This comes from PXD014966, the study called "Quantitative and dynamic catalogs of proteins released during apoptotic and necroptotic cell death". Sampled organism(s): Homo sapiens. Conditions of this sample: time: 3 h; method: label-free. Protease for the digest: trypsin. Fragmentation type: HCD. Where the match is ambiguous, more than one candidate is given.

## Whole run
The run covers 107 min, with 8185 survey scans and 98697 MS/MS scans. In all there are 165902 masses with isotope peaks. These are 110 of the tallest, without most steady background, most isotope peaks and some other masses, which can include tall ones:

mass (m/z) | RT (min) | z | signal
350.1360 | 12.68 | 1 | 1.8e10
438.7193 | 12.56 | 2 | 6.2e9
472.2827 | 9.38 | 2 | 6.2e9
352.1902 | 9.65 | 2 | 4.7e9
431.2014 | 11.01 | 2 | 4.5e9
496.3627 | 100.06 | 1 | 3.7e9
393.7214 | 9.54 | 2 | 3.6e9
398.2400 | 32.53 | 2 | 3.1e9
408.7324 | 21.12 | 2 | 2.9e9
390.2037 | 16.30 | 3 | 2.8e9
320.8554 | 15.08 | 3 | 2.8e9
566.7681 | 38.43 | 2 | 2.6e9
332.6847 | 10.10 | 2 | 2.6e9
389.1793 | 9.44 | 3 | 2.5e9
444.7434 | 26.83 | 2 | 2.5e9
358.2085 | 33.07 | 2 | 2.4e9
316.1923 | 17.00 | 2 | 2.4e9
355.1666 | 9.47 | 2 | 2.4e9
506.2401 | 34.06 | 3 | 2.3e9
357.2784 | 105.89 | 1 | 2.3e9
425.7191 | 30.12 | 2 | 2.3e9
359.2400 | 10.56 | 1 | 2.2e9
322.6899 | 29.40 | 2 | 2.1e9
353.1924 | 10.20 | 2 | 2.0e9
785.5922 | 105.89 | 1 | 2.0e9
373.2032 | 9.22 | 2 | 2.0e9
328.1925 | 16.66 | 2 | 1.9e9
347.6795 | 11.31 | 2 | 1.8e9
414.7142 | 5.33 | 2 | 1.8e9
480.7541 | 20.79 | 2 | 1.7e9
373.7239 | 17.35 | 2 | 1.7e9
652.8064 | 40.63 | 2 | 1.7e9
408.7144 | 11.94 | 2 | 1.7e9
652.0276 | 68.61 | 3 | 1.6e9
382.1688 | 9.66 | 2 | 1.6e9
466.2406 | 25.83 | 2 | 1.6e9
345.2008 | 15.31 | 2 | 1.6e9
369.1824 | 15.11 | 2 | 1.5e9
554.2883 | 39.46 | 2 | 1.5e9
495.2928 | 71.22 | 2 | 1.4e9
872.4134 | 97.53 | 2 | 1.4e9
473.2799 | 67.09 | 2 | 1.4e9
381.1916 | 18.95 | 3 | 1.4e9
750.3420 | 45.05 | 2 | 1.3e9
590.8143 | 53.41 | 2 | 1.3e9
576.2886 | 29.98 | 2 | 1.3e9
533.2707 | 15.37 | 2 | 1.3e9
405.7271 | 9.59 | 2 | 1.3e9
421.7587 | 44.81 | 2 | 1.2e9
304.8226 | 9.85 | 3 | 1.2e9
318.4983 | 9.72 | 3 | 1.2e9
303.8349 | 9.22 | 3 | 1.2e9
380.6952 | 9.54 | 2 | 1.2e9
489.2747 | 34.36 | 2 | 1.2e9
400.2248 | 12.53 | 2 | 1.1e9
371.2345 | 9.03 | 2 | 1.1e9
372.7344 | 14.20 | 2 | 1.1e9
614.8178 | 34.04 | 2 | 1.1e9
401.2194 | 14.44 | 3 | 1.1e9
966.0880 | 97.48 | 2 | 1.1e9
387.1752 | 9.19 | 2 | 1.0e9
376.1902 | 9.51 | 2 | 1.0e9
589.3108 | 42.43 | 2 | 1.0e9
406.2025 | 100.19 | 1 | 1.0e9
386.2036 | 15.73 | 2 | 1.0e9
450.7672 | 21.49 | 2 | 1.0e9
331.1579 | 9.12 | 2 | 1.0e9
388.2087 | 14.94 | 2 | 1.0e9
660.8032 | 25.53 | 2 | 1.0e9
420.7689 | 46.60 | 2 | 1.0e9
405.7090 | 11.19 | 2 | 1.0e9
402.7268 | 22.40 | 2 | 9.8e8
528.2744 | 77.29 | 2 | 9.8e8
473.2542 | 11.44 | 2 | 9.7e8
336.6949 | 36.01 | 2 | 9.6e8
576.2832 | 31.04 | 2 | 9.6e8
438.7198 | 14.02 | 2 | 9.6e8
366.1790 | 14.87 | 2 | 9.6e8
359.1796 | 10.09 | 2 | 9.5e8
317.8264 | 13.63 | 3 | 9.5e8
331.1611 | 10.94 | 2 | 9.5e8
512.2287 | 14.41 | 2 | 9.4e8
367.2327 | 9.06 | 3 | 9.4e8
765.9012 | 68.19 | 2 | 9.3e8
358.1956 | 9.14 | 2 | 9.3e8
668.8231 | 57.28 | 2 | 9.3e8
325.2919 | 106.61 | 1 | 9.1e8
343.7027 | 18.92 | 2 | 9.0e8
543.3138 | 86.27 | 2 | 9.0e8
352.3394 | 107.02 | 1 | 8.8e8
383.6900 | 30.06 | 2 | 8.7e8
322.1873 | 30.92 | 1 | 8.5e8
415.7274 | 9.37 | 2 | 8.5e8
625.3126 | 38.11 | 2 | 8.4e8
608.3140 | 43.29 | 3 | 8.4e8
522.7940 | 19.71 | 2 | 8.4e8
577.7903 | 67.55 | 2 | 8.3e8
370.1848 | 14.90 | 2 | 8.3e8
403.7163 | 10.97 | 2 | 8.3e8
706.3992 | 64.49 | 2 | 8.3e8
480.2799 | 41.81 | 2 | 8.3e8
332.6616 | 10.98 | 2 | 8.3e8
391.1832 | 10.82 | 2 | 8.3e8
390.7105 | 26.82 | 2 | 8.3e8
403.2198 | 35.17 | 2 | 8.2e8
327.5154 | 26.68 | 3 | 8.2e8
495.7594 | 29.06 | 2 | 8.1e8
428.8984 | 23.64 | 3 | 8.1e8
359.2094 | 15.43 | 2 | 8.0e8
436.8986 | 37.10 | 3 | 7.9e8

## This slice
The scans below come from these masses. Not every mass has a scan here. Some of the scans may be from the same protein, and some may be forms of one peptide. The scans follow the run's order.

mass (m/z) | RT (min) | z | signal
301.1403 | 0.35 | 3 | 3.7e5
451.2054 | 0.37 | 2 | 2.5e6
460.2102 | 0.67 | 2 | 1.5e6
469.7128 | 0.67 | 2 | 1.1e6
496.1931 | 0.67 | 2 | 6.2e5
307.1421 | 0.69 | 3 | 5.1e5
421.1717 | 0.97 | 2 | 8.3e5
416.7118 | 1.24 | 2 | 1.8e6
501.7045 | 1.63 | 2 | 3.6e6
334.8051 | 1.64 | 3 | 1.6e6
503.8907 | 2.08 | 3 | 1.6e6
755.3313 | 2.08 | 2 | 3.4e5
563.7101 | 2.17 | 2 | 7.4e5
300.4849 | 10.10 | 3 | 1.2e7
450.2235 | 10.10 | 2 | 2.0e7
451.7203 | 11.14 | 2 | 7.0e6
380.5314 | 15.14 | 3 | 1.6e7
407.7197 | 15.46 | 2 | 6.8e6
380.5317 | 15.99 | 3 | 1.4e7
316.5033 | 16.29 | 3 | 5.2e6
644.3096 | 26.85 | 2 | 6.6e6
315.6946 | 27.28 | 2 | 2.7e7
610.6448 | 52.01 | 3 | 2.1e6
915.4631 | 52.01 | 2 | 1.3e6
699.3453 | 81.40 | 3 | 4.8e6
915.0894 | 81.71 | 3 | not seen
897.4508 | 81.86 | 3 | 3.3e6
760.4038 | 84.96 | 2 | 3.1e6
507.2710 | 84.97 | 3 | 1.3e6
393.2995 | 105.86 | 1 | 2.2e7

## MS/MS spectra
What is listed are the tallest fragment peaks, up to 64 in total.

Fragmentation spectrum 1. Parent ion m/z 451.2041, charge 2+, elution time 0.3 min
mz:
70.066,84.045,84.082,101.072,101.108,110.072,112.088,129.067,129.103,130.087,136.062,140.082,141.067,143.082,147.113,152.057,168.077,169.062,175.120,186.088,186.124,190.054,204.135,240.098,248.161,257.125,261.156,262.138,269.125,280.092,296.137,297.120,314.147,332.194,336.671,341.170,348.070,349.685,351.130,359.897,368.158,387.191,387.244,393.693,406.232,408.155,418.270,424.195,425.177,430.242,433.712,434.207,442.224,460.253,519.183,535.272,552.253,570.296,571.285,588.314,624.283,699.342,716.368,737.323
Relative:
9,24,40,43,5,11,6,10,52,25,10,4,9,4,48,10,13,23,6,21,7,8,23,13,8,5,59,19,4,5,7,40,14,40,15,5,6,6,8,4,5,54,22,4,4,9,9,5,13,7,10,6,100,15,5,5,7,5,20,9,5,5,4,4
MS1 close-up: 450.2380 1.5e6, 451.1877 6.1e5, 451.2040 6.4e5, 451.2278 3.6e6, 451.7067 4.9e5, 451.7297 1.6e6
Rank 1: DNHEASTK
ID confidence: 0.90
From: PC4 and SFRS1-interacting protein (PSIP1, O75475)
Identified fragments: 84.045 -> Imm-E-H2O | 84.082 -> Imm-K-NH3 | 101.108 -> Imm-K | 110.072 -> Imm-H | 129.103 -> y1-H2O+ | 130.087 -> y1-NH3+ | 147.113 -> y1+ | 248.161 -> y2+ | 336.671 -> y6++ | 393.693 -> y7++ | 406.232 -> y4+ | 535.272 -> y5+

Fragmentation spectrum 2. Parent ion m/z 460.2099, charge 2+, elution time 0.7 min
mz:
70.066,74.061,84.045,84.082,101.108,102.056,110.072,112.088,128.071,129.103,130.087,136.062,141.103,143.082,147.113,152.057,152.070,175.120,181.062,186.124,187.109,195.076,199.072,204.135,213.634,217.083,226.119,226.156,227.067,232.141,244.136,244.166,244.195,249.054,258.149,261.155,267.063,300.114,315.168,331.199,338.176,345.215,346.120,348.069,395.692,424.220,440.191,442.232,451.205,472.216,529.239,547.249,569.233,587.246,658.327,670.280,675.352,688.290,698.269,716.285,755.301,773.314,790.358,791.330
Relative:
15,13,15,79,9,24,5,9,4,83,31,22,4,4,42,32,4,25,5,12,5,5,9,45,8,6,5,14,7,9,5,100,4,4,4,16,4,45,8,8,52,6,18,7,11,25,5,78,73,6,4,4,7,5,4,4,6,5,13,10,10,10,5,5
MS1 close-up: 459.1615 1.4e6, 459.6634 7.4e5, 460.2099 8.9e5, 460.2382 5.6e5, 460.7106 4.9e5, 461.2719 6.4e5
Rank 1: EDGREEGK
ID confidence: 0.99
From: A-kinase anchor protein 8-like (AKAP8L, Q9ULX6)
Identified fragments: 84.045 -> Imm-E-H2O | 84.082 -> Imm-K-NH3 | 101.108 -> Imm-K | 102.056 -> a1+ | 112.088 -> Imm-R-NH3 | 129.103 -> y1-H2O+ | 130.087 -> y1-NH3+ | 147.113 -> y1+ | 186.124 -> y2-H2O+ | 187.109 -> y2-NH3+ | 204.135 -> y2+ | 217.083 -> a2+ | 227.067 -> b2-H2O+ | 315.168 -> y3-H2O+ | 338.176 -> y6++ | 395.692 -> y7++ | 440.191 -> b4-H2O+ | 451.205 -> precursor-H2O++ | 472.216 -> GREE internal | 569.233 -> b5-H2O+ | 587.246 -> b5+ | 658.327 -> y6-NH3+ | 675.352 -> y6+ | 688.290 -> a6+ | 698.269 -> b6-H2O+ | 716.285 -> b6+ | 755.301 -> b7-H2O+ | 773.314 -> b7+ | 790.358 -> y7+

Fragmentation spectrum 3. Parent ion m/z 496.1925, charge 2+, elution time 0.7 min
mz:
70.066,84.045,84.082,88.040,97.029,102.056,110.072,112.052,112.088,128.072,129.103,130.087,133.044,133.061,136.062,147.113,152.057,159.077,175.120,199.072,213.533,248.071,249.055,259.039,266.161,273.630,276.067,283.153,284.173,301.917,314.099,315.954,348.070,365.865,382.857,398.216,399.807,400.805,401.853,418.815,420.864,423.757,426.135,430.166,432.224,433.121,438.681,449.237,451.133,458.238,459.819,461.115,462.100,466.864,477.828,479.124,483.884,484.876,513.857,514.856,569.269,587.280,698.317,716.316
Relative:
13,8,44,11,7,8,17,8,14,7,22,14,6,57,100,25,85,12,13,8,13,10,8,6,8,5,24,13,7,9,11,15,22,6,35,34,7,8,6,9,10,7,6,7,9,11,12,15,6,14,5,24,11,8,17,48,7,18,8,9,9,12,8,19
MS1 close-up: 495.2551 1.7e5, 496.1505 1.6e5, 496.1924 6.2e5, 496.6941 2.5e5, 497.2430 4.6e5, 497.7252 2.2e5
Rank 1: DC(cam)EESSHK
ID confidence: 0.99
From: Isoform 4 of Protein FRA10AC1 (FRA10AC1, Q70Z53-4) (or a close relative)
Identified fragments: 84.045 -> Imm-E-H2O | 84.082 -> Imm-K-NH3 | 88.040 -> a1+ | 102.056 -> Imm-E | 110.072 -> Imm-H | 129.103 -> y1-H2O+ | 130.087 -> y1-NH3+ | 133.044 -> Imm-C(cam) | 147.113 -> y1+ | 248.071 -> a2+ | 266.161 -> y2-H2O+ | 276.067 -> b2+ | 284.173 -> y2+ | 430.166 -> y7-NH3++ | 438.681 -> y7++ | 458.238 -> y4+ | 569.269 -> y5-H2O+ | 587.280 -> y5+ | 698.317 -> y6-H2O+ | 716.316 -> y6+

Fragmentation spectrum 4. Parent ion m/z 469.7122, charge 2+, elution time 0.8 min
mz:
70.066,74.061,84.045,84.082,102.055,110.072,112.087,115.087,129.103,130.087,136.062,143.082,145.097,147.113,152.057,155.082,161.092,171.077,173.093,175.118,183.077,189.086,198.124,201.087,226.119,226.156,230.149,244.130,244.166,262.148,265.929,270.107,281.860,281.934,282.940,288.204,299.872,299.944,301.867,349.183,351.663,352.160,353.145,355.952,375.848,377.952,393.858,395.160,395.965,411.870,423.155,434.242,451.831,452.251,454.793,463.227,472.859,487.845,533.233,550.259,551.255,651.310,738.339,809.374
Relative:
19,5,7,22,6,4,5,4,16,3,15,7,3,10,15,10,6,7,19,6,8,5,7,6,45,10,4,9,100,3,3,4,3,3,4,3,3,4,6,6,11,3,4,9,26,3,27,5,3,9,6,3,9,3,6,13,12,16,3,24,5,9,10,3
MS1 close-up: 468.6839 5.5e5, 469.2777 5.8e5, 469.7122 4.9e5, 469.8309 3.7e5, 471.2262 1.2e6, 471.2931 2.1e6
Rank 1: EASTSNSSR
ID confidence: 0.99
From: Immunoglobulin-binding protein 1 (IGBP1, P78318)
Identified fragments: 74.061 -> Imm-T | 84.045 -> Imm-E-H2O | 102.055 -> a1+ | 112.087 -> Imm-R-NH3 | 173.093 -> a2+ | 175.118 -> y1+ | 183.077 -> b2-H2O+ | 201.087 -> b2+ | 262.148 -> y2+ | 270.107 -> b3-H2O+ | 349.183 -> y3+ | 463.227 -> y4+ | 533.233 -> y5-NH3+ | 550.259 -> y5+ | 651.310 -> y6+ | 738.339 -> y7+ | 809.374 -> y8+

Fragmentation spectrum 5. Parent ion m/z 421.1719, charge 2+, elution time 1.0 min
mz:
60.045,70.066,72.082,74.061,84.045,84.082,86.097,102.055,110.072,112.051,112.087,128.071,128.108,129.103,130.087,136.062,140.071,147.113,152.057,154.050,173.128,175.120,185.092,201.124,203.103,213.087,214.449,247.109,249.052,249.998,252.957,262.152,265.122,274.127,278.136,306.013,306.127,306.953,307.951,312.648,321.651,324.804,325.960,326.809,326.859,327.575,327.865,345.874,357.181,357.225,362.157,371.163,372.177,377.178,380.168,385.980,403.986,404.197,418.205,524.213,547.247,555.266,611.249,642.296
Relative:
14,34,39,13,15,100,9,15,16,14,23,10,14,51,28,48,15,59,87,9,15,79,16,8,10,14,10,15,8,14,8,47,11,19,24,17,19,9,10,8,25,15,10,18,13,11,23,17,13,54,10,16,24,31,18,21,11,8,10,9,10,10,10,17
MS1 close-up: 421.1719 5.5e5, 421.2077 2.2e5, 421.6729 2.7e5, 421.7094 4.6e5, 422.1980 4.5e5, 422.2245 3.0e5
Rank 1: ETSM(ox)DSR
ID confidence: 0.99
From: PC4 and SFRS1-interacting protein (PSIP1, O75475)
Identified fragments: 60.045 -> Imm-S | 74.061 -> Imm-T | 84.045 -> Imm-E-H2O | 102.055 -> a1+ | 112.087 -> Imm-R-NH3 | 175.120 -> y1+ | 203.103 -> a2+ | 213.087 -> b2-H2O+ | 262.152 -> y2+ | 274.127 -> y5-CH4SO++ | 306.127 -> y5++ | 377.178 -> y3+ | 524.213 -> y4+ | 547.247 -> y5-CH4SO+ | 611.249 -> y5+

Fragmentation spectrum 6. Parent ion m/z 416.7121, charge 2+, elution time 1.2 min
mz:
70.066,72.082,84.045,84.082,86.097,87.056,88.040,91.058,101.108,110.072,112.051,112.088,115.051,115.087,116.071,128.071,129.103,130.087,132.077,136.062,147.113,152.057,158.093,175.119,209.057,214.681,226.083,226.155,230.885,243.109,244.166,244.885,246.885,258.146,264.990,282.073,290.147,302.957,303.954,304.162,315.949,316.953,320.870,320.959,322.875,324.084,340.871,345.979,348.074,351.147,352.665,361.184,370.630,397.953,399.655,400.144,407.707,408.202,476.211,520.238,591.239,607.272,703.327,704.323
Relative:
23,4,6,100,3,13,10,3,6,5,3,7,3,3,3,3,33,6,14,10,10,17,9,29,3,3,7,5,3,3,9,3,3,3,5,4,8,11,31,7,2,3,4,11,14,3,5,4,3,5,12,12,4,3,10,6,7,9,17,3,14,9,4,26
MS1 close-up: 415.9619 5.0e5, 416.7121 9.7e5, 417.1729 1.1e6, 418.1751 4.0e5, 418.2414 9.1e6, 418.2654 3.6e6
Rank 1: KPSSEER
ID confidence: 0.95
From: PC4 and SFRS1-interacting protein (PSIP1, O75475)
Identified fragments: 70.066 -> Imm-P | 84.045 -> Imm-E-H2O | 84.082 -> Imm-K-NH3 | 101.108 -> a1+ | 112.088 -> Imm-R-NH3 | 158.093 -> y1-NH3+ | 175.119 -> y1+ | 226.155 -> b2+ | 304.162 -> y2+ | 352.665 -> y6++ | 407.707 -> precursor-H2O++ | 408.202 -> precursor-NH3++ | 520.238 -> y4+ | 607.272 -> y5+ | 704.323 -> y6+

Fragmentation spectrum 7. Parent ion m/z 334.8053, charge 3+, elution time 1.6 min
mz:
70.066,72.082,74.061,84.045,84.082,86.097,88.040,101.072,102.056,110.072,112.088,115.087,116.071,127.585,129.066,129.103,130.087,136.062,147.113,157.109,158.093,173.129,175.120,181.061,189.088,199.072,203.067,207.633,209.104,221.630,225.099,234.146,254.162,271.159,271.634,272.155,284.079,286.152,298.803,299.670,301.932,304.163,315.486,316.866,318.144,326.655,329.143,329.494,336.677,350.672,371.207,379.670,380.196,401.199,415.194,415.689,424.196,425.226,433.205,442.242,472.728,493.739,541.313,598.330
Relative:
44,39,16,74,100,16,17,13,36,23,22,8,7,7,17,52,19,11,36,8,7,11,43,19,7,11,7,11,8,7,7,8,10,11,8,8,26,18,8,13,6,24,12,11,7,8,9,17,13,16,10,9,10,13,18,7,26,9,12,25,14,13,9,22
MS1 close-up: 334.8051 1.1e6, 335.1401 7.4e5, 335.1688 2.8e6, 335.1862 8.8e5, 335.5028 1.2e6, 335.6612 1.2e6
Rank 1: EDTDHEEK
ID confidence: 0.90
From: PC4 and SFRS1-interacting protein (PSIP1, O75475)
Identified fragments: 74.061 -> y1++ | 84.045 -> Imm-E-H2O | 84.082 -> Imm-K-NH3 | 88.040 -> Imm-D | 102.056 -> a1+ | 110.072 -> Imm-H | 129.103 -> y1-H2O+ | 130.087 -> y1-NH3+ | 147.113 -> y1+ | 271.634 -> y4++ | 329.143 -> y5++ | 379.670 -> y6++

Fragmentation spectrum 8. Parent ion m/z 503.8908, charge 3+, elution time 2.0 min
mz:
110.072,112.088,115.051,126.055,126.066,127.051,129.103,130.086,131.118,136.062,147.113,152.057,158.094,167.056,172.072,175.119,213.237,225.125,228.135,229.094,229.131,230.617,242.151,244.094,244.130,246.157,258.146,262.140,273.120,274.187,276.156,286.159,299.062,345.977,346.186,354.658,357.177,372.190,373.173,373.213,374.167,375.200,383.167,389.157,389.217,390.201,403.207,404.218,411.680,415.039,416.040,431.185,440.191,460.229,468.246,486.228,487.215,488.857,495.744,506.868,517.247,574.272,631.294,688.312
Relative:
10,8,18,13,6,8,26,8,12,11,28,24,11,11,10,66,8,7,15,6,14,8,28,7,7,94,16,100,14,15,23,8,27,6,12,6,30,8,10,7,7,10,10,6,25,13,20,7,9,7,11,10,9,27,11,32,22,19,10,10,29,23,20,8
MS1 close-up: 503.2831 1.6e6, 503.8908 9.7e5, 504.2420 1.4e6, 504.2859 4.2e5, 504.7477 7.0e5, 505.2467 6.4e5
Rank 1: PTHSGGGGGGGGGGGGGGGGR
ID confidence: 0.99
From: Transformer-2 protein homolog alpha (TRA2A, Q13595)
Identified fragments: 110.072 -> Imm-H | 112.088 -> Imm-R-NH3 | 158.094 -> y1-NH3+ | 172.072 -> GGG internal | 175.119 -> y1+ | 229.094 -> GGGG internal | 230.617 -> y6++ | 346.186 -> y4+ | 354.658 -> b9++ | 373.173 -> y11++ | 374.167 -> b10-H2O++ | 383.167 -> b10++ | 403.207 -> y5+ | 411.680 -> b11++ | 431.185 -> b12-H2O++ | 440.191 -> b12++ | 460.229 -> y6+ | 487.215 -> y15++ | 517.247 -> y7+ | 574.272 -> y8+ | 631.294 -> y9+ | 688.312 -> y10+

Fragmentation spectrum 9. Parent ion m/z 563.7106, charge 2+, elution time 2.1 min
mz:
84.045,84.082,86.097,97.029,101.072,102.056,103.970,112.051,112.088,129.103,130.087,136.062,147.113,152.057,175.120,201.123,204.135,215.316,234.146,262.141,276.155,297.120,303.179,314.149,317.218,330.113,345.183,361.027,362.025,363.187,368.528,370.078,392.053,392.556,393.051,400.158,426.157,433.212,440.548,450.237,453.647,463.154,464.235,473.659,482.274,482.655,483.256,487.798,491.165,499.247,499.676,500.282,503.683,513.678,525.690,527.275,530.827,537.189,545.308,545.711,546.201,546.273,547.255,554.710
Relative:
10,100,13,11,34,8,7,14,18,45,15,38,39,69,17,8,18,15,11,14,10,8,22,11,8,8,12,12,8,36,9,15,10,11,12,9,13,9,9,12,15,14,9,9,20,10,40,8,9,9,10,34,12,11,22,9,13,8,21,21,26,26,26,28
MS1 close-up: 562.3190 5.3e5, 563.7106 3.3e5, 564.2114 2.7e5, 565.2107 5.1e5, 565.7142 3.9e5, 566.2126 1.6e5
Rank 1: no confident match

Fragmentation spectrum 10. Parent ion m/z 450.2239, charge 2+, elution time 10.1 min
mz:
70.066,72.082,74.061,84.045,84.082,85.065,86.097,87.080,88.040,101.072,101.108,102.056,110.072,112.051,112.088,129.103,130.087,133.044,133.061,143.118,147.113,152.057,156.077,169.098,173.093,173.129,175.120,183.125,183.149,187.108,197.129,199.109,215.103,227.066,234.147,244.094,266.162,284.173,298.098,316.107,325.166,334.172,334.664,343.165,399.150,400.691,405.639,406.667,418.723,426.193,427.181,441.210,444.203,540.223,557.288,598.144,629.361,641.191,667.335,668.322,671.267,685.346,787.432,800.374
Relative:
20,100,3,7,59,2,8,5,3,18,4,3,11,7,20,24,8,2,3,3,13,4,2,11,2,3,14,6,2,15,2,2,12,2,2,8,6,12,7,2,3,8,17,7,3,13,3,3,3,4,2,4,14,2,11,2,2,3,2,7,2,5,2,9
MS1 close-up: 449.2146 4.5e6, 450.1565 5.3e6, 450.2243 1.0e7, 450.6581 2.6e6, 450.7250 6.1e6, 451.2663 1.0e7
Rank 1: VDQIC(cam)HK
ID confidence: 0.99
From: SUMO-activating enzyme subunit 1 (SAE1, Q9UBE0)
Identified fragments: 72.082 -> Imm-V | 84.045 -> Imm-Q-NH3 | 84.082 -> Imm-K-NH3 | 86.097 -> Imm-L/I | 88.040 -> Imm-D | 101.072 -> Imm-Q | 101.108 -> Imm-K | 110.072 -> Imm-H | 129.103 -> y1-H2O+ | 130.087 -> y1-NH3+ | 133.044 -> Imm-C(cam) | 147.113 -> y1+ | 187.108 -> a2+ | 215.103 -> b2+ | 244.094 -> DQ internal | 266.162 -> y2-H2O+ | 284.173 -> y2+ | 298.098 -> C(cam)H internal | 334.664 -> y5-NH3++ | 343.165 -> b3+ | 400.691 -> y6++ | 426.193 -> y3-H2O+ | 427.181 -> y3-NH3+ | 444.203 -> y3+ | 557.288 -> y4+ | 668.322 -> y5-NH3+ | 685.346 -> y5+ | 800.374 -> y6+

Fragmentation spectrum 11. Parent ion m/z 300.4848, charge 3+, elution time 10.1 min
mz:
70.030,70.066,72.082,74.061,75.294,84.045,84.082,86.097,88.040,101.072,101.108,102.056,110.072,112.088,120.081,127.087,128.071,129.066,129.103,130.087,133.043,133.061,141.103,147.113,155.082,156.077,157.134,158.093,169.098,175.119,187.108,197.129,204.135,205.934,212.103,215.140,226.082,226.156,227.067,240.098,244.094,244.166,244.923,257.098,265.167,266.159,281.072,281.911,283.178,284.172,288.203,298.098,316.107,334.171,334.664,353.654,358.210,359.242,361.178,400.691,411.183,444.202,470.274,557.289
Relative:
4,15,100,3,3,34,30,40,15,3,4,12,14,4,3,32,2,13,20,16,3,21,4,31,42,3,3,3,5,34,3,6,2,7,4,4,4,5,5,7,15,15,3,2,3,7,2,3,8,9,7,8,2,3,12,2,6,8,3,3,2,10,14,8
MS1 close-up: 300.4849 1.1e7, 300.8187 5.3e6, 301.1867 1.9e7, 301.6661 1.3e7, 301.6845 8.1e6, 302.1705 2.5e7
The same neutral mass as scan 10, at another charge and at about the same time. The peaks in common include that scan's y1+, y2+, y3+, y4+ and y6++.
Rank 1: VDQIC(cam)HK
ID confidence: 0.99
From: SUMO-activating enzyme subunit 1 (SAE1, Q9UBE0)
Identified fragments: 72.082 -> Imm-V | 74.061 -> y1++ | 84.045 -> Imm-Q-NH3 | 84.082 -> Imm-K-NH3 | 86.097 -> Imm-L/I | 88.040 -> Imm-D | 101.072 -> Imm-Q | 101.108 -> Imm-K | 110.072 -> Imm-H | 129.103 -> y1-H2O+ | 130.087 -> y1-NH3+ | 133.043 -> Imm-C(cam) | 147.113 -> y1+ | 187.108 -> a2+ | 284.172 -> y2+ | 334.664 -> y5-NH3++ | 400.691 -> y6++ | 411.183 -> IC(cam)H internal | 444.202 -> y3+ | 557.289 -> y4+

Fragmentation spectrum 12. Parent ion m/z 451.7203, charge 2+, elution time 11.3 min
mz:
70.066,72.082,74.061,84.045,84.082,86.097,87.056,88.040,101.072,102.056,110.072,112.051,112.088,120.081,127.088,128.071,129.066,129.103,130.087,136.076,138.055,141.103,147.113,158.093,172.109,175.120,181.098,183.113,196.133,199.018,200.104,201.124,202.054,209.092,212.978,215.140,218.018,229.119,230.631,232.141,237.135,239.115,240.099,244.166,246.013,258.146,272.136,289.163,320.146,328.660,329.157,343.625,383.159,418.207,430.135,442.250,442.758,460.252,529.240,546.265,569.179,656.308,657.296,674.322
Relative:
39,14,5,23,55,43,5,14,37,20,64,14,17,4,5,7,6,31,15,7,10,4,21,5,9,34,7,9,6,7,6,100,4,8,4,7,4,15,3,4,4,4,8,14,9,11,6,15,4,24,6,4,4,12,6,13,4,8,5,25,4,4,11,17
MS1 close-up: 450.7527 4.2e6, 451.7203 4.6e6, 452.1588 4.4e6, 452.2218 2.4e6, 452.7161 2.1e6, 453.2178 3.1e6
Rank 1: DLQQENR
ID confidence: 0.85
From: Suppressor of IKBKE 1 (SIKE1, Q9BRV8)
Identified fragments: 84.045 -> Imm-E-H2O | 86.097 -> Imm-L/I | 87.056 -> Imm-N | 88.040 -> a1+ | 101.072 -> Imm-Q | 102.056 -> Imm-E | 112.088 -> Imm-R-NH3 | 158.093 -> y1-NH3+ | 175.120 -> y1+ | 201.124 -> a2+ | 229.119 -> b2+ | 272.136 -> y2-NH3+ | 289.163 -> y2+ | 328.660 -> y5-H2O++ | 418.207 -> y3+ | 529.240 -> y4-NH3+ | 546.265 -> y4+ | 656.308 -> y5-H2O+ | 657.296 -> y5-NH3+ | 674.322 -> y5+

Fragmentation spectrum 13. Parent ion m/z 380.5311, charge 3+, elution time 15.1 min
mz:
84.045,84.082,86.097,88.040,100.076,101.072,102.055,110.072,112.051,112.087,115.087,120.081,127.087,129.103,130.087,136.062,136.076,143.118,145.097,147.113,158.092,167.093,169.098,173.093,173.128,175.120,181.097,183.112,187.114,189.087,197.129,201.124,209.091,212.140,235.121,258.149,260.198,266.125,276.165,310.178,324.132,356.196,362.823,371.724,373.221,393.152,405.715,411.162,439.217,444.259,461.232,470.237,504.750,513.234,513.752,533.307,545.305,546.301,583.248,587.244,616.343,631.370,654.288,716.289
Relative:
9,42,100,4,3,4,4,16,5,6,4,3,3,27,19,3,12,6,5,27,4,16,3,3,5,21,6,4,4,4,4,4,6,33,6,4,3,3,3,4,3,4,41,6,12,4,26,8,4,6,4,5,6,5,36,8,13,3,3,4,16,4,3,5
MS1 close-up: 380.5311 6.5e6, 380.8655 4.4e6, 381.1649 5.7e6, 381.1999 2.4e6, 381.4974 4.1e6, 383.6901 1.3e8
Rank 1: LSEH(cam)ATAPTR
ID confidence: 0.90
From: Deoxyuridine 5'-triphosphate nucleotidohydrolase, mitochondrial (DUT, P33316)
Identified fragments: 84.045 -> Imm-E-H2O | 86.097 -> Imm-L/I | 102.055 -> Imm-E | 110.072 -> Imm-H | 112.087 -> Imm-R-NH3 | 145.097 -> AT-CO internal | 158.092 -> y1-NH3+ | 169.098 -> AP internal | 173.093 -> AT internal | 173.128 -> a2+ | 175.120 -> y1+ | 183.112 -> b2-H2O+ | 187.114 -> y3++ | 201.124 -> b2+ | 266.125 -> H(cam)A internal | 276.165 -> y2+ | 324.132 -> EH(cam) internal | 356.196 -> y3-NH3+ | 373.221 -> y3+ | 393.152 -> SEH(cam)-H2O internal | 405.715 -> y7++ | 411.162 -> SEH(cam) internal | 444.259 -> y4+ | 461.232 -> y8-H2O++ | 470.237 -> y8++ | 504.750 -> y9-H2O++ | 513.752 -> y9++ | 545.305 -> y5+ | 616.343 -> y6+

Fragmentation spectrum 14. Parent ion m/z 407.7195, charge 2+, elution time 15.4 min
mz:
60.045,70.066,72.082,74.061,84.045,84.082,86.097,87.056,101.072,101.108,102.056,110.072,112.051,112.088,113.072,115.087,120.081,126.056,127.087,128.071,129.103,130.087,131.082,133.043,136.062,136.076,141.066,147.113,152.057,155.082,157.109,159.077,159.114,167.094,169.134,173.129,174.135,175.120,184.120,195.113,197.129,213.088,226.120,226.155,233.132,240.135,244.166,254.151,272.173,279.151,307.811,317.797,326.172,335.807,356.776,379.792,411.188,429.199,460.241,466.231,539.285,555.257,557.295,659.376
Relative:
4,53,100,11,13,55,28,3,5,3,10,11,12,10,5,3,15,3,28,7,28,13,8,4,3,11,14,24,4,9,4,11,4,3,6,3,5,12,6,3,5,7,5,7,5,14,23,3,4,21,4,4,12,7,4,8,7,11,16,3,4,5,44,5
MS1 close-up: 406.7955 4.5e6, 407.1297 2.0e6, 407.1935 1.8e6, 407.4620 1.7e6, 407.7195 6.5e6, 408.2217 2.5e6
Rank 1: ASVPPTDK
ID confidence: 0.95
From: Prefoldin subunit 3 (VBP1, P61758)
Identified fragments: 60.045 -> Imm-S | 70.066 -> Imm-P | 72.082 -> Imm-V | 74.061 -> Imm-T | 84.082 -> Imm-K-NH3 | 101.108 -> Imm-K | 129.103 -> y1-H2O+ | 130.087 -> y1-NH3+ | 131.082 -> a2+ | 141.066 -> b2-H2O+ | 147.113 -> y1+ | 159.077 -> b2+ | 169.134 -> VP-CO internal | 195.113 -> PP internal | 197.129 -> VP internal | 240.135 -> b3-H2O+ | 279.151 -> y5++ | 411.188 -> PPTD internal | 460.241 -> y4+ | 539.285 -> y5-H2O+ | 557.295 -> y5+

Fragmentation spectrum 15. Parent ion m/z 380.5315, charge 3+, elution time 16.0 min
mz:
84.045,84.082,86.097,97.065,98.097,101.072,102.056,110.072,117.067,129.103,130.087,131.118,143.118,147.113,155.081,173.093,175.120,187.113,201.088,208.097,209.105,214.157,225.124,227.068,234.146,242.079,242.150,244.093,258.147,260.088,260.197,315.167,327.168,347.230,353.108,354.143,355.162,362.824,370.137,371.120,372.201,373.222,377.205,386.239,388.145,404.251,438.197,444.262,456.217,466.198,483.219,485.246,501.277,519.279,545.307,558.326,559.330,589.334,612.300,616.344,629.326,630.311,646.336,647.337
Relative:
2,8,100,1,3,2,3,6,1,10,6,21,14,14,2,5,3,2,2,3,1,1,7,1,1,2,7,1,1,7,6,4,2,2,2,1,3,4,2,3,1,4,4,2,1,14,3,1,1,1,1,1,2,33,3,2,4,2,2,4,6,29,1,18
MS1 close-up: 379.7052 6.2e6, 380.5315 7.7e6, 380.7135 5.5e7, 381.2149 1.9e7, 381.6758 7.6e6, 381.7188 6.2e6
The same precursor as scan 13. A modification may sit on another residue here, which would move the fragments between the two sites. The peaks in common include scan 13's y1+, y3+, y3++, y4+, y5+ and y6+.
Rank 1: (cam)-LSEHATAPTR
ID confidence: 0.70
From: Deoxyuridine 5'-triphosphate nucleotidohydrolase, mitochondrial (DUT, P33316), if the peptide is right
Identified fragments: 84.045 -> Imm-E-H2O | 86.097 -> Imm-L/I | 102.056 -> Imm-E | 110.072 -> Imm-H | 143.118 -> a1+ | 175.120 -> y1+ | 187.113 -> y3++ | 258.147 -> b2+ | 354.143 -> SEH internal | 373.222 -> y3+ | 377.205 -> y7++ | 444.262 -> y4+ | 485.246 -> y9++ | 545.307 -> y5+ | 616.344 -> y6+

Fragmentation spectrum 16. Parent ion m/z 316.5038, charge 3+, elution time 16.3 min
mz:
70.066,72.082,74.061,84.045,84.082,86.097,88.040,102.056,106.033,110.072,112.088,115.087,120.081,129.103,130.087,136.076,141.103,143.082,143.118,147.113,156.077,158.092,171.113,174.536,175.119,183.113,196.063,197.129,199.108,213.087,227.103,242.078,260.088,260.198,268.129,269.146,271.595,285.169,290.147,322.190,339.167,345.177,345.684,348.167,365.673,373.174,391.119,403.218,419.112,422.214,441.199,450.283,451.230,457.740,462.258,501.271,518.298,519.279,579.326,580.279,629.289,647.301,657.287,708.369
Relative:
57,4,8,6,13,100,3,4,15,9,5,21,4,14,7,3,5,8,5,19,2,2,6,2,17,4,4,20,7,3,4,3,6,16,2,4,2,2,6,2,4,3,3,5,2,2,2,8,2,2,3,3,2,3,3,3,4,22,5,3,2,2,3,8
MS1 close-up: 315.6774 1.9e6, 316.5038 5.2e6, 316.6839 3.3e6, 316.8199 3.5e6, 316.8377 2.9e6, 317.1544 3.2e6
Rank 1: AAPEEFRK
ID confidence: 0.98
From: Immunoglobulin-binding protein 1 (IGBP1, P78318)
Identified fragments: 70.066 -> Imm-P | 74.061 -> y1++ | 84.045 -> Imm-E-H2O | 84.082 -> Imm-K-NH3 | 102.056 -> Imm-E | 112.088 -> Imm-R-NH3 | 115.087 -> a2+ | 120.081 -> Imm-F | 129.103 -> y1-H2O+ | 130.087 -> y1-NH3+ | 143.082 -> b2+ | 147.113 -> y1+ | 269.146 -> y6+++ | 345.684 -> y5-H2O++ | 403.218 -> y6++ | 450.283 -> y3+ | 579.326 -> y4+ | 708.369 -> y5+

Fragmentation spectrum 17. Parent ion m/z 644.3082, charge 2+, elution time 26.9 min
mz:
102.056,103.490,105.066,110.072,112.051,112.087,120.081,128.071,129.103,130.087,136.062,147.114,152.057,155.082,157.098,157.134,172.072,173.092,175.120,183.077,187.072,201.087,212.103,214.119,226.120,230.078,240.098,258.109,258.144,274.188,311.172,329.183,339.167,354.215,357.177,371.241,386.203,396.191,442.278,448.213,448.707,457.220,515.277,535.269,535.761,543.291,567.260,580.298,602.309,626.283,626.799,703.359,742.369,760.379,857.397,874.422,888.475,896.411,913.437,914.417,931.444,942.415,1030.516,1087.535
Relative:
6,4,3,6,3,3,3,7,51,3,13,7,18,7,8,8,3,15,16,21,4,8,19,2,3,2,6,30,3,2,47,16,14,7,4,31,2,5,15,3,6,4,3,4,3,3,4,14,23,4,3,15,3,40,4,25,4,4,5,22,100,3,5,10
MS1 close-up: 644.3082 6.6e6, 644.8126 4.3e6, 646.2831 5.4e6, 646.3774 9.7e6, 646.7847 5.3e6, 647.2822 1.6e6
Rank 1: EAGVGNGTC(cam)APVR
ID confidence: 0.99
From: m7GpppX diphosphatase (DCPS, Q96C86)
Identified fragments: 102.056 -> a1+ | 112.087 -> Imm-R-NH3 | 129.103 -> GV-CO internal | 157.098 -> GV internal | 172.072 -> GN internal | 173.092 -> a2+ | 175.120 -> y1+ | 183.077 -> b2-H2O+ | 201.087 -> b2+ | 214.119 -> GVG internal | 240.098 -> b3-H2O+ | 258.109 -> b3+ | 274.188 -> y2+ | 329.183 -> a4+ | 339.167 -> b4-H2O+ | 354.215 -> y3-NH3+ | 357.177 -> b4+ | 371.241 -> y3+ | 396.191 -> b5-H2O+ | 442.278 -> y4+ | 457.220 -> y9-H2O++ | 535.269 -> y11-H2O++ | 535.761 -> y11-NH3++ | 602.309 -> y5+ | 703.359 -> y6+ | 742.369 -> y7-H2O+ | 760.379 -> y7+ | 857.397 -> y8-NH3+ | 874.422 -> y8+ | 913.437 -> y9-H2O+ | 914.417 -> y9-NH3+ | 931.444 -> y9+ | 1030.516 -> y10+ | 1087.535 -> y11+

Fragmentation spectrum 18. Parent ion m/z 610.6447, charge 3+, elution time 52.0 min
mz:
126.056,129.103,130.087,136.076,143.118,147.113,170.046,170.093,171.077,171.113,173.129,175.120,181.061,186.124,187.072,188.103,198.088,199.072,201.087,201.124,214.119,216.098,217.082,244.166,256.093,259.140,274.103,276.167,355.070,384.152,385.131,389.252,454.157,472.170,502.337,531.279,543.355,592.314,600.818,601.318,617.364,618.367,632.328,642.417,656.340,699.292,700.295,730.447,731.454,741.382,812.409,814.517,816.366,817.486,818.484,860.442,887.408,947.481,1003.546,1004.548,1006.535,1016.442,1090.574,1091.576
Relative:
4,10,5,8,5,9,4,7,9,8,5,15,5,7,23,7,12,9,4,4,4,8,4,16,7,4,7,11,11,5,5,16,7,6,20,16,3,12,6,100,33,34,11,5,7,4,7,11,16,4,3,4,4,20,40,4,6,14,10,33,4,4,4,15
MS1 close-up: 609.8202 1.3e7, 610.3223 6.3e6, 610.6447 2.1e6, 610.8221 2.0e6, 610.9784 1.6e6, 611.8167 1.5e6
Rank 1: VAELEAQAASEVTPTGEK
ID confidence: 0.90
From: Homer protein homolog 3 (HOMER3, Q9NSC5)
Identified fragments: 129.103 -> y1-H2O+ | 130.087 -> y1-NH3+ | 143.118 -> a2+ | 147.113 -> y1+ | 171.113 -> b2+ | 531.279 -> y5+ | 632.328 -> y6+ | 741.382 -> b7+ | 812.409 -> b8+ | 860.442 -> y8+ | 947.481 -> y9+
Likely also present: QSGESIDIITR, charge 2, m/z 609.82; its peaks: 175.120 -> y1+ | 216.098 -> b2+ | 276.167 -> y2+ | 389.252 -> y3+ | 502.337 -> y4+ | 617.364 -> y5+ | 730.447 -> y6+ | 817.486 -> y7+ | 1003.546 -> y9+ | 1090.574 -> y10+

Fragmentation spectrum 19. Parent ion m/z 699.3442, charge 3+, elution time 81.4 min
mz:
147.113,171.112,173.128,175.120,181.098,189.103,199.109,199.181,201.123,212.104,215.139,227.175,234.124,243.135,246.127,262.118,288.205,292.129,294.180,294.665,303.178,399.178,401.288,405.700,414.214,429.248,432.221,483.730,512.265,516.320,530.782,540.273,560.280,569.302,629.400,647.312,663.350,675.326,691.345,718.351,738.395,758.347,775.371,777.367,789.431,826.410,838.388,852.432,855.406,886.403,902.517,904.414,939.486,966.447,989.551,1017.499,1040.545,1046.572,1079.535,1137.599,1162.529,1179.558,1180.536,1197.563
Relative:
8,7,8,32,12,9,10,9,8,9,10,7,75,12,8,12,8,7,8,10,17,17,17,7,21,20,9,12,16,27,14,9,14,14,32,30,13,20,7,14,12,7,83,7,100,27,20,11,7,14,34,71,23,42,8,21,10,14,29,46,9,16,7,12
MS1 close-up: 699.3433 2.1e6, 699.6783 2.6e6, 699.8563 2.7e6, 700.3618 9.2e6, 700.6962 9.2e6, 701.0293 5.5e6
Rank 1: NFHIYYQLLEGASQEQR
ID confidence: 0.99
From: Unconventional myosin-If (MYO1F, O00160)
Identified fragments: 175.120 -> y1+ | 199.181 -> LL-CO internal | 215.139 -> LE-CO internal | 227.175 -> LL internal | 234.124 -> a2+ | 243.135 -> LE internal | 262.118 -> b2+ | 292.129 -> YQ internal | 303.178 -> y2+ | 399.178 -> b3+ | 414.214 -> y3-H2O+ | 432.221 -> y3+ | 483.730 -> b7++ | 512.265 -> b4+ | 540.273 -> b8++ | 560.280 -> y4+ | 647.312 -> y5+ | 675.326 -> b5+ | 718.351 -> y6+ | 758.347 -> y7-NH3+ | 775.371 -> y7+ | 838.388 -> b6+ | 886.403 -> y8-H2O+ | 904.414 -> y8+ | 966.447 -> b7+ | 1017.499 -> y9+ | 1079.535 -> b8+

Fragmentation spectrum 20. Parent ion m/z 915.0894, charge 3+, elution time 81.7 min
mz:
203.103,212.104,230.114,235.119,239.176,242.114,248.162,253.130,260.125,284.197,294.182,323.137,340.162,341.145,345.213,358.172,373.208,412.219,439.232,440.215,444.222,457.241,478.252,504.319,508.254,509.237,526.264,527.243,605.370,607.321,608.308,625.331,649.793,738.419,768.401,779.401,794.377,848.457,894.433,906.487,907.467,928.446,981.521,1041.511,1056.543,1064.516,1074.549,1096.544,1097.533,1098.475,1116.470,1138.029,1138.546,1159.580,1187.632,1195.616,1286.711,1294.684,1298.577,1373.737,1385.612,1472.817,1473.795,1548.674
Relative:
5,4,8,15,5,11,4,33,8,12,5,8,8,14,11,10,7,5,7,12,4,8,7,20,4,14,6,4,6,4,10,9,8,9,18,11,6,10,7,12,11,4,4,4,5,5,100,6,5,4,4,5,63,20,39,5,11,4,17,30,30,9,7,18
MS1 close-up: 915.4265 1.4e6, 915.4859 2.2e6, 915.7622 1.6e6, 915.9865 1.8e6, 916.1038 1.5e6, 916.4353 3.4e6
Rank 1: DRPQEADGIDSVIVVDNVPQVGPDR + an iron(III) ion in place of three protons (+52.911 Da) (site open)
ID confidence: 0.40
From: Eukaryotic translation initiation factor 3 subunit B (EIF3B, P55884), if the peptide is right
Identified fragments: 340.162 -> b6-H2O++ | 444.222 -> y4+ | 526.264 -> y5-NH3+ | 768.401 -> y7+ | 981.521 -> y9+ | 1096.544 -> y10+ | 1195.616 -> y11+ | 1294.684 -> y12+ | 1548.674 -> b14+

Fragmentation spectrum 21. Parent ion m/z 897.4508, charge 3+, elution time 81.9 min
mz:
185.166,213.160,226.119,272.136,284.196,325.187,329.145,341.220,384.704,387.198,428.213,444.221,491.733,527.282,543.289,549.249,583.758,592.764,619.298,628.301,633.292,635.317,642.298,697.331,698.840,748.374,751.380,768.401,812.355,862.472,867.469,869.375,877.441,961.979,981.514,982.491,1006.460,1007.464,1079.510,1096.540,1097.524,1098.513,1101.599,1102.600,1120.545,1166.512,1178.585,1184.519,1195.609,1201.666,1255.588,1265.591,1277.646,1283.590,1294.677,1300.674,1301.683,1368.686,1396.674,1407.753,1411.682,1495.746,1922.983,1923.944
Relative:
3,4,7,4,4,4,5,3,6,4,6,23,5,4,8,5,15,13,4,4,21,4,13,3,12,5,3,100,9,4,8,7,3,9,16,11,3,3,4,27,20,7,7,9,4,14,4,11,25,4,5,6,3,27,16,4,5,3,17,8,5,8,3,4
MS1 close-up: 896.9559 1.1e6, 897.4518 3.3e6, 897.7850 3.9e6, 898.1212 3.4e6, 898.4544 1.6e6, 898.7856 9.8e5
Rank 1: DRPQEADGIDSVIVVDNVPQVGPDR
ID confidence: 0.99
From: Eukaryotic translation initiation factor 3 subunit B (EIF3B, P55884)
Identified fragments: 185.166 -> VI-CO internal | 213.160 -> VI internal | 226.119 -> PQ internal | 272.136 -> b2+ | 325.187 -> VPQ internal | 329.145 -> QEA internal | 384.704 -> y7++ | 387.198 -> y3+ | 428.213 -> VVDN internal | 444.221 -> y4+ | 491.733 -> b9++ | 543.289 -> y5+ | 549.249 -> b10++ | 583.758 -> b11-H2O++ | 592.764 -> b11++ | 633.292 -> b12-H2O++ | 642.298 -> b12++ | 697.331 -> b6+ | 698.840 -> b13++ | 748.374 -> b14++ | 751.380 -> y7-NH3+ | 768.401 -> y7+ | 812.355 -> b7+ | 867.469 -> y8+ | 869.375 -> b8+ | 961.979 -> b18++ | 981.514 -> y9+ | 1079.510 -> y10-NH3+ | 1096.540 -> y10+ | 1166.512 -> b11-H2O+ | 1178.585 -> y11-NH3+ | 1184.519 -> b11+ | 1195.609 -> y11+ | 1255.588 -> a12+ | 1277.646 -> y12-NH3+ | 1283.590 -> b12+ | 1294.677 -> y12+ | 1368.686 -> a13+ | 1396.674 -> b13+ | 1407.753 -> y13+ | 1495.746 -> b14+

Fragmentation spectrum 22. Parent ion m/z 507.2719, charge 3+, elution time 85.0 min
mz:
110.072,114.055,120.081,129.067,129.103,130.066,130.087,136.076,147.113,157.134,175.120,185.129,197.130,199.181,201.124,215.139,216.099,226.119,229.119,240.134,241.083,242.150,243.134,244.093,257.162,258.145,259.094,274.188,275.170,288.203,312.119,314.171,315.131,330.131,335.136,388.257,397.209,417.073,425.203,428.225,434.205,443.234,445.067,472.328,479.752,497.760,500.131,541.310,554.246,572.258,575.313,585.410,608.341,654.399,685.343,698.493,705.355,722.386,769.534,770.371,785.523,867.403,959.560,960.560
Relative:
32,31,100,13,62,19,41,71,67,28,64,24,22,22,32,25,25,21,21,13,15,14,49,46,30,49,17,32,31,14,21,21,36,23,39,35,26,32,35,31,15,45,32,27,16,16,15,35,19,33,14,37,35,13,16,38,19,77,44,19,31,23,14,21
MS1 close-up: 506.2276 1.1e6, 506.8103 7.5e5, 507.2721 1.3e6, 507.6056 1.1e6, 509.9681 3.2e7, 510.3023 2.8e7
Rank 1: EEALELINGYIQK
ID confidence: 0.99
From: Peptidyl-prolyl cis-trans isomerase NIMA-interacting 1 (PIN1, Q13526)
Identified fragments: 129.103 -> y1-H2O+ | 130.087 -> y1-NH3+ | 136.076 -> Imm-Y | 147.113 -> y1+ | 241.083 -> b2-H2O+ | 257.162 -> y2-H2O+ | 258.145 -> y2-NH3+ | 259.094 -> b2+ | 275.170 -> y2+ | 312.119 -> b3-H2O+ | 314.171 -> EAL internal | 330.131 -> b3+ | 335.136 -> NGY internal | 388.257 -> y3+ | 425.203 -> b4-H2O+ | 554.246 -> b5-H2O+ | 572.258 -> b5+ | 608.341 -> y5+ | 685.343 -> b6+ | 705.355 -> y6-NH3+ | 722.386 -> y6+
Likely also present: NEALIALLR, charge 2, m/z 506.81; its peaks: 175.120 -> y1+ | 244.093 -> b2+ | 288.203 -> y2+ | 315.131 -> b3+ | 472.328 -> y4+ | 585.410 -> y5+ | 698.493 -> y6+ | 769.534 -> y7+

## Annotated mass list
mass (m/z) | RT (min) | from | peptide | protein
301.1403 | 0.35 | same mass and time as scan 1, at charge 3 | DNHEASTK | PSIP1
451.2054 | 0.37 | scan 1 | DNHEASTK | PSIP1
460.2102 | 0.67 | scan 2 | EDGREEGK | AKAP8L
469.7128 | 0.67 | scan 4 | EASTSNSSR | IGBP1
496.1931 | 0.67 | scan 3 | DC(cam)EESSHK | FRA10AC1 (or a close relative)
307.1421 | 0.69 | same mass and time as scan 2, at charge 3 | EDGREEGK | AKAP8L
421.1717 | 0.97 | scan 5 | ETSM(ox)DSR | PSIP1
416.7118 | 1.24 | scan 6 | KPSSEER | PSIP1
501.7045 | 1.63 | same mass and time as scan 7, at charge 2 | EDTDHEEK | PSIP1
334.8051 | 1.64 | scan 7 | EDTDHEEK | PSIP1
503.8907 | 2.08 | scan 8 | PTHSGGGGGGGGGGGGGGGGR | TRA2A
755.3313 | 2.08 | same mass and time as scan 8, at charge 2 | PTHSGGGGGGGGGGGGGGGGR | TRA2A
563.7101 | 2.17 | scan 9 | unassigned | -
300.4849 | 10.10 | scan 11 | VDQIC(cam)HK | SAE1
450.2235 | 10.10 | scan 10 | VDQIC(cam)HK | SAE1
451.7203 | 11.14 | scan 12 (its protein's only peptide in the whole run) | DLQQENR | SIKE1 (rests on one peptide)
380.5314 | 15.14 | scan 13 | LSEH(cam)ATAPTR | DUT
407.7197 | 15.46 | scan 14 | ASVPPTDK | VBP1
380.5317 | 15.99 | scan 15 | (cam)-LSEHATAPTR (uncertain) | DUT, if the peptide is right
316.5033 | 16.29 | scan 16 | AAPEEFRK | IGBP1
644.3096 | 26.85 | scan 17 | EAGVGNGTC(cam)APVR | DCPS
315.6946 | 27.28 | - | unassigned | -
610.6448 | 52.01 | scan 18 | VAELEAQAASEVTPTGEK | HOMER3
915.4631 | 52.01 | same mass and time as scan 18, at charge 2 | VAELEAQAASEVTPTGEK | HOMER3
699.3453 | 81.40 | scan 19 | NFHIYYQLLEGASQEQR | MYO1F
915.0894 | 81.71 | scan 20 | DRPQEADGIDSVIVVDNVPQVGPDR plus an iron(III) ion in place of three protons (+52.911 Da), site not determined (only a guess) | EIF3B, if the peptide is right
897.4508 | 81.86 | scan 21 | DRPQEADGIDSVIVVDNVPQVGPDR | EIF3B
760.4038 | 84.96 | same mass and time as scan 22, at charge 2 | EEALELINGYIQK | PIN1
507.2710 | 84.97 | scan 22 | EEALELINGYIQK | PIN1
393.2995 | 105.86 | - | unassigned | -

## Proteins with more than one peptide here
- Scans 1, 5, 6 and 7: 4 peptides of PC4 and SFRS1-interacting protein (PSIP1, O75475). These scans cover residues 120-127, 345-351, 502-509 and 511-517 of its 530 residues.
- Scans 4 and 16: 2 peptides of Immunoglobulin-binding protein 1 (IGBP1, P78318). These scans cover residues 226-234 and 288-295 of its 339 residues.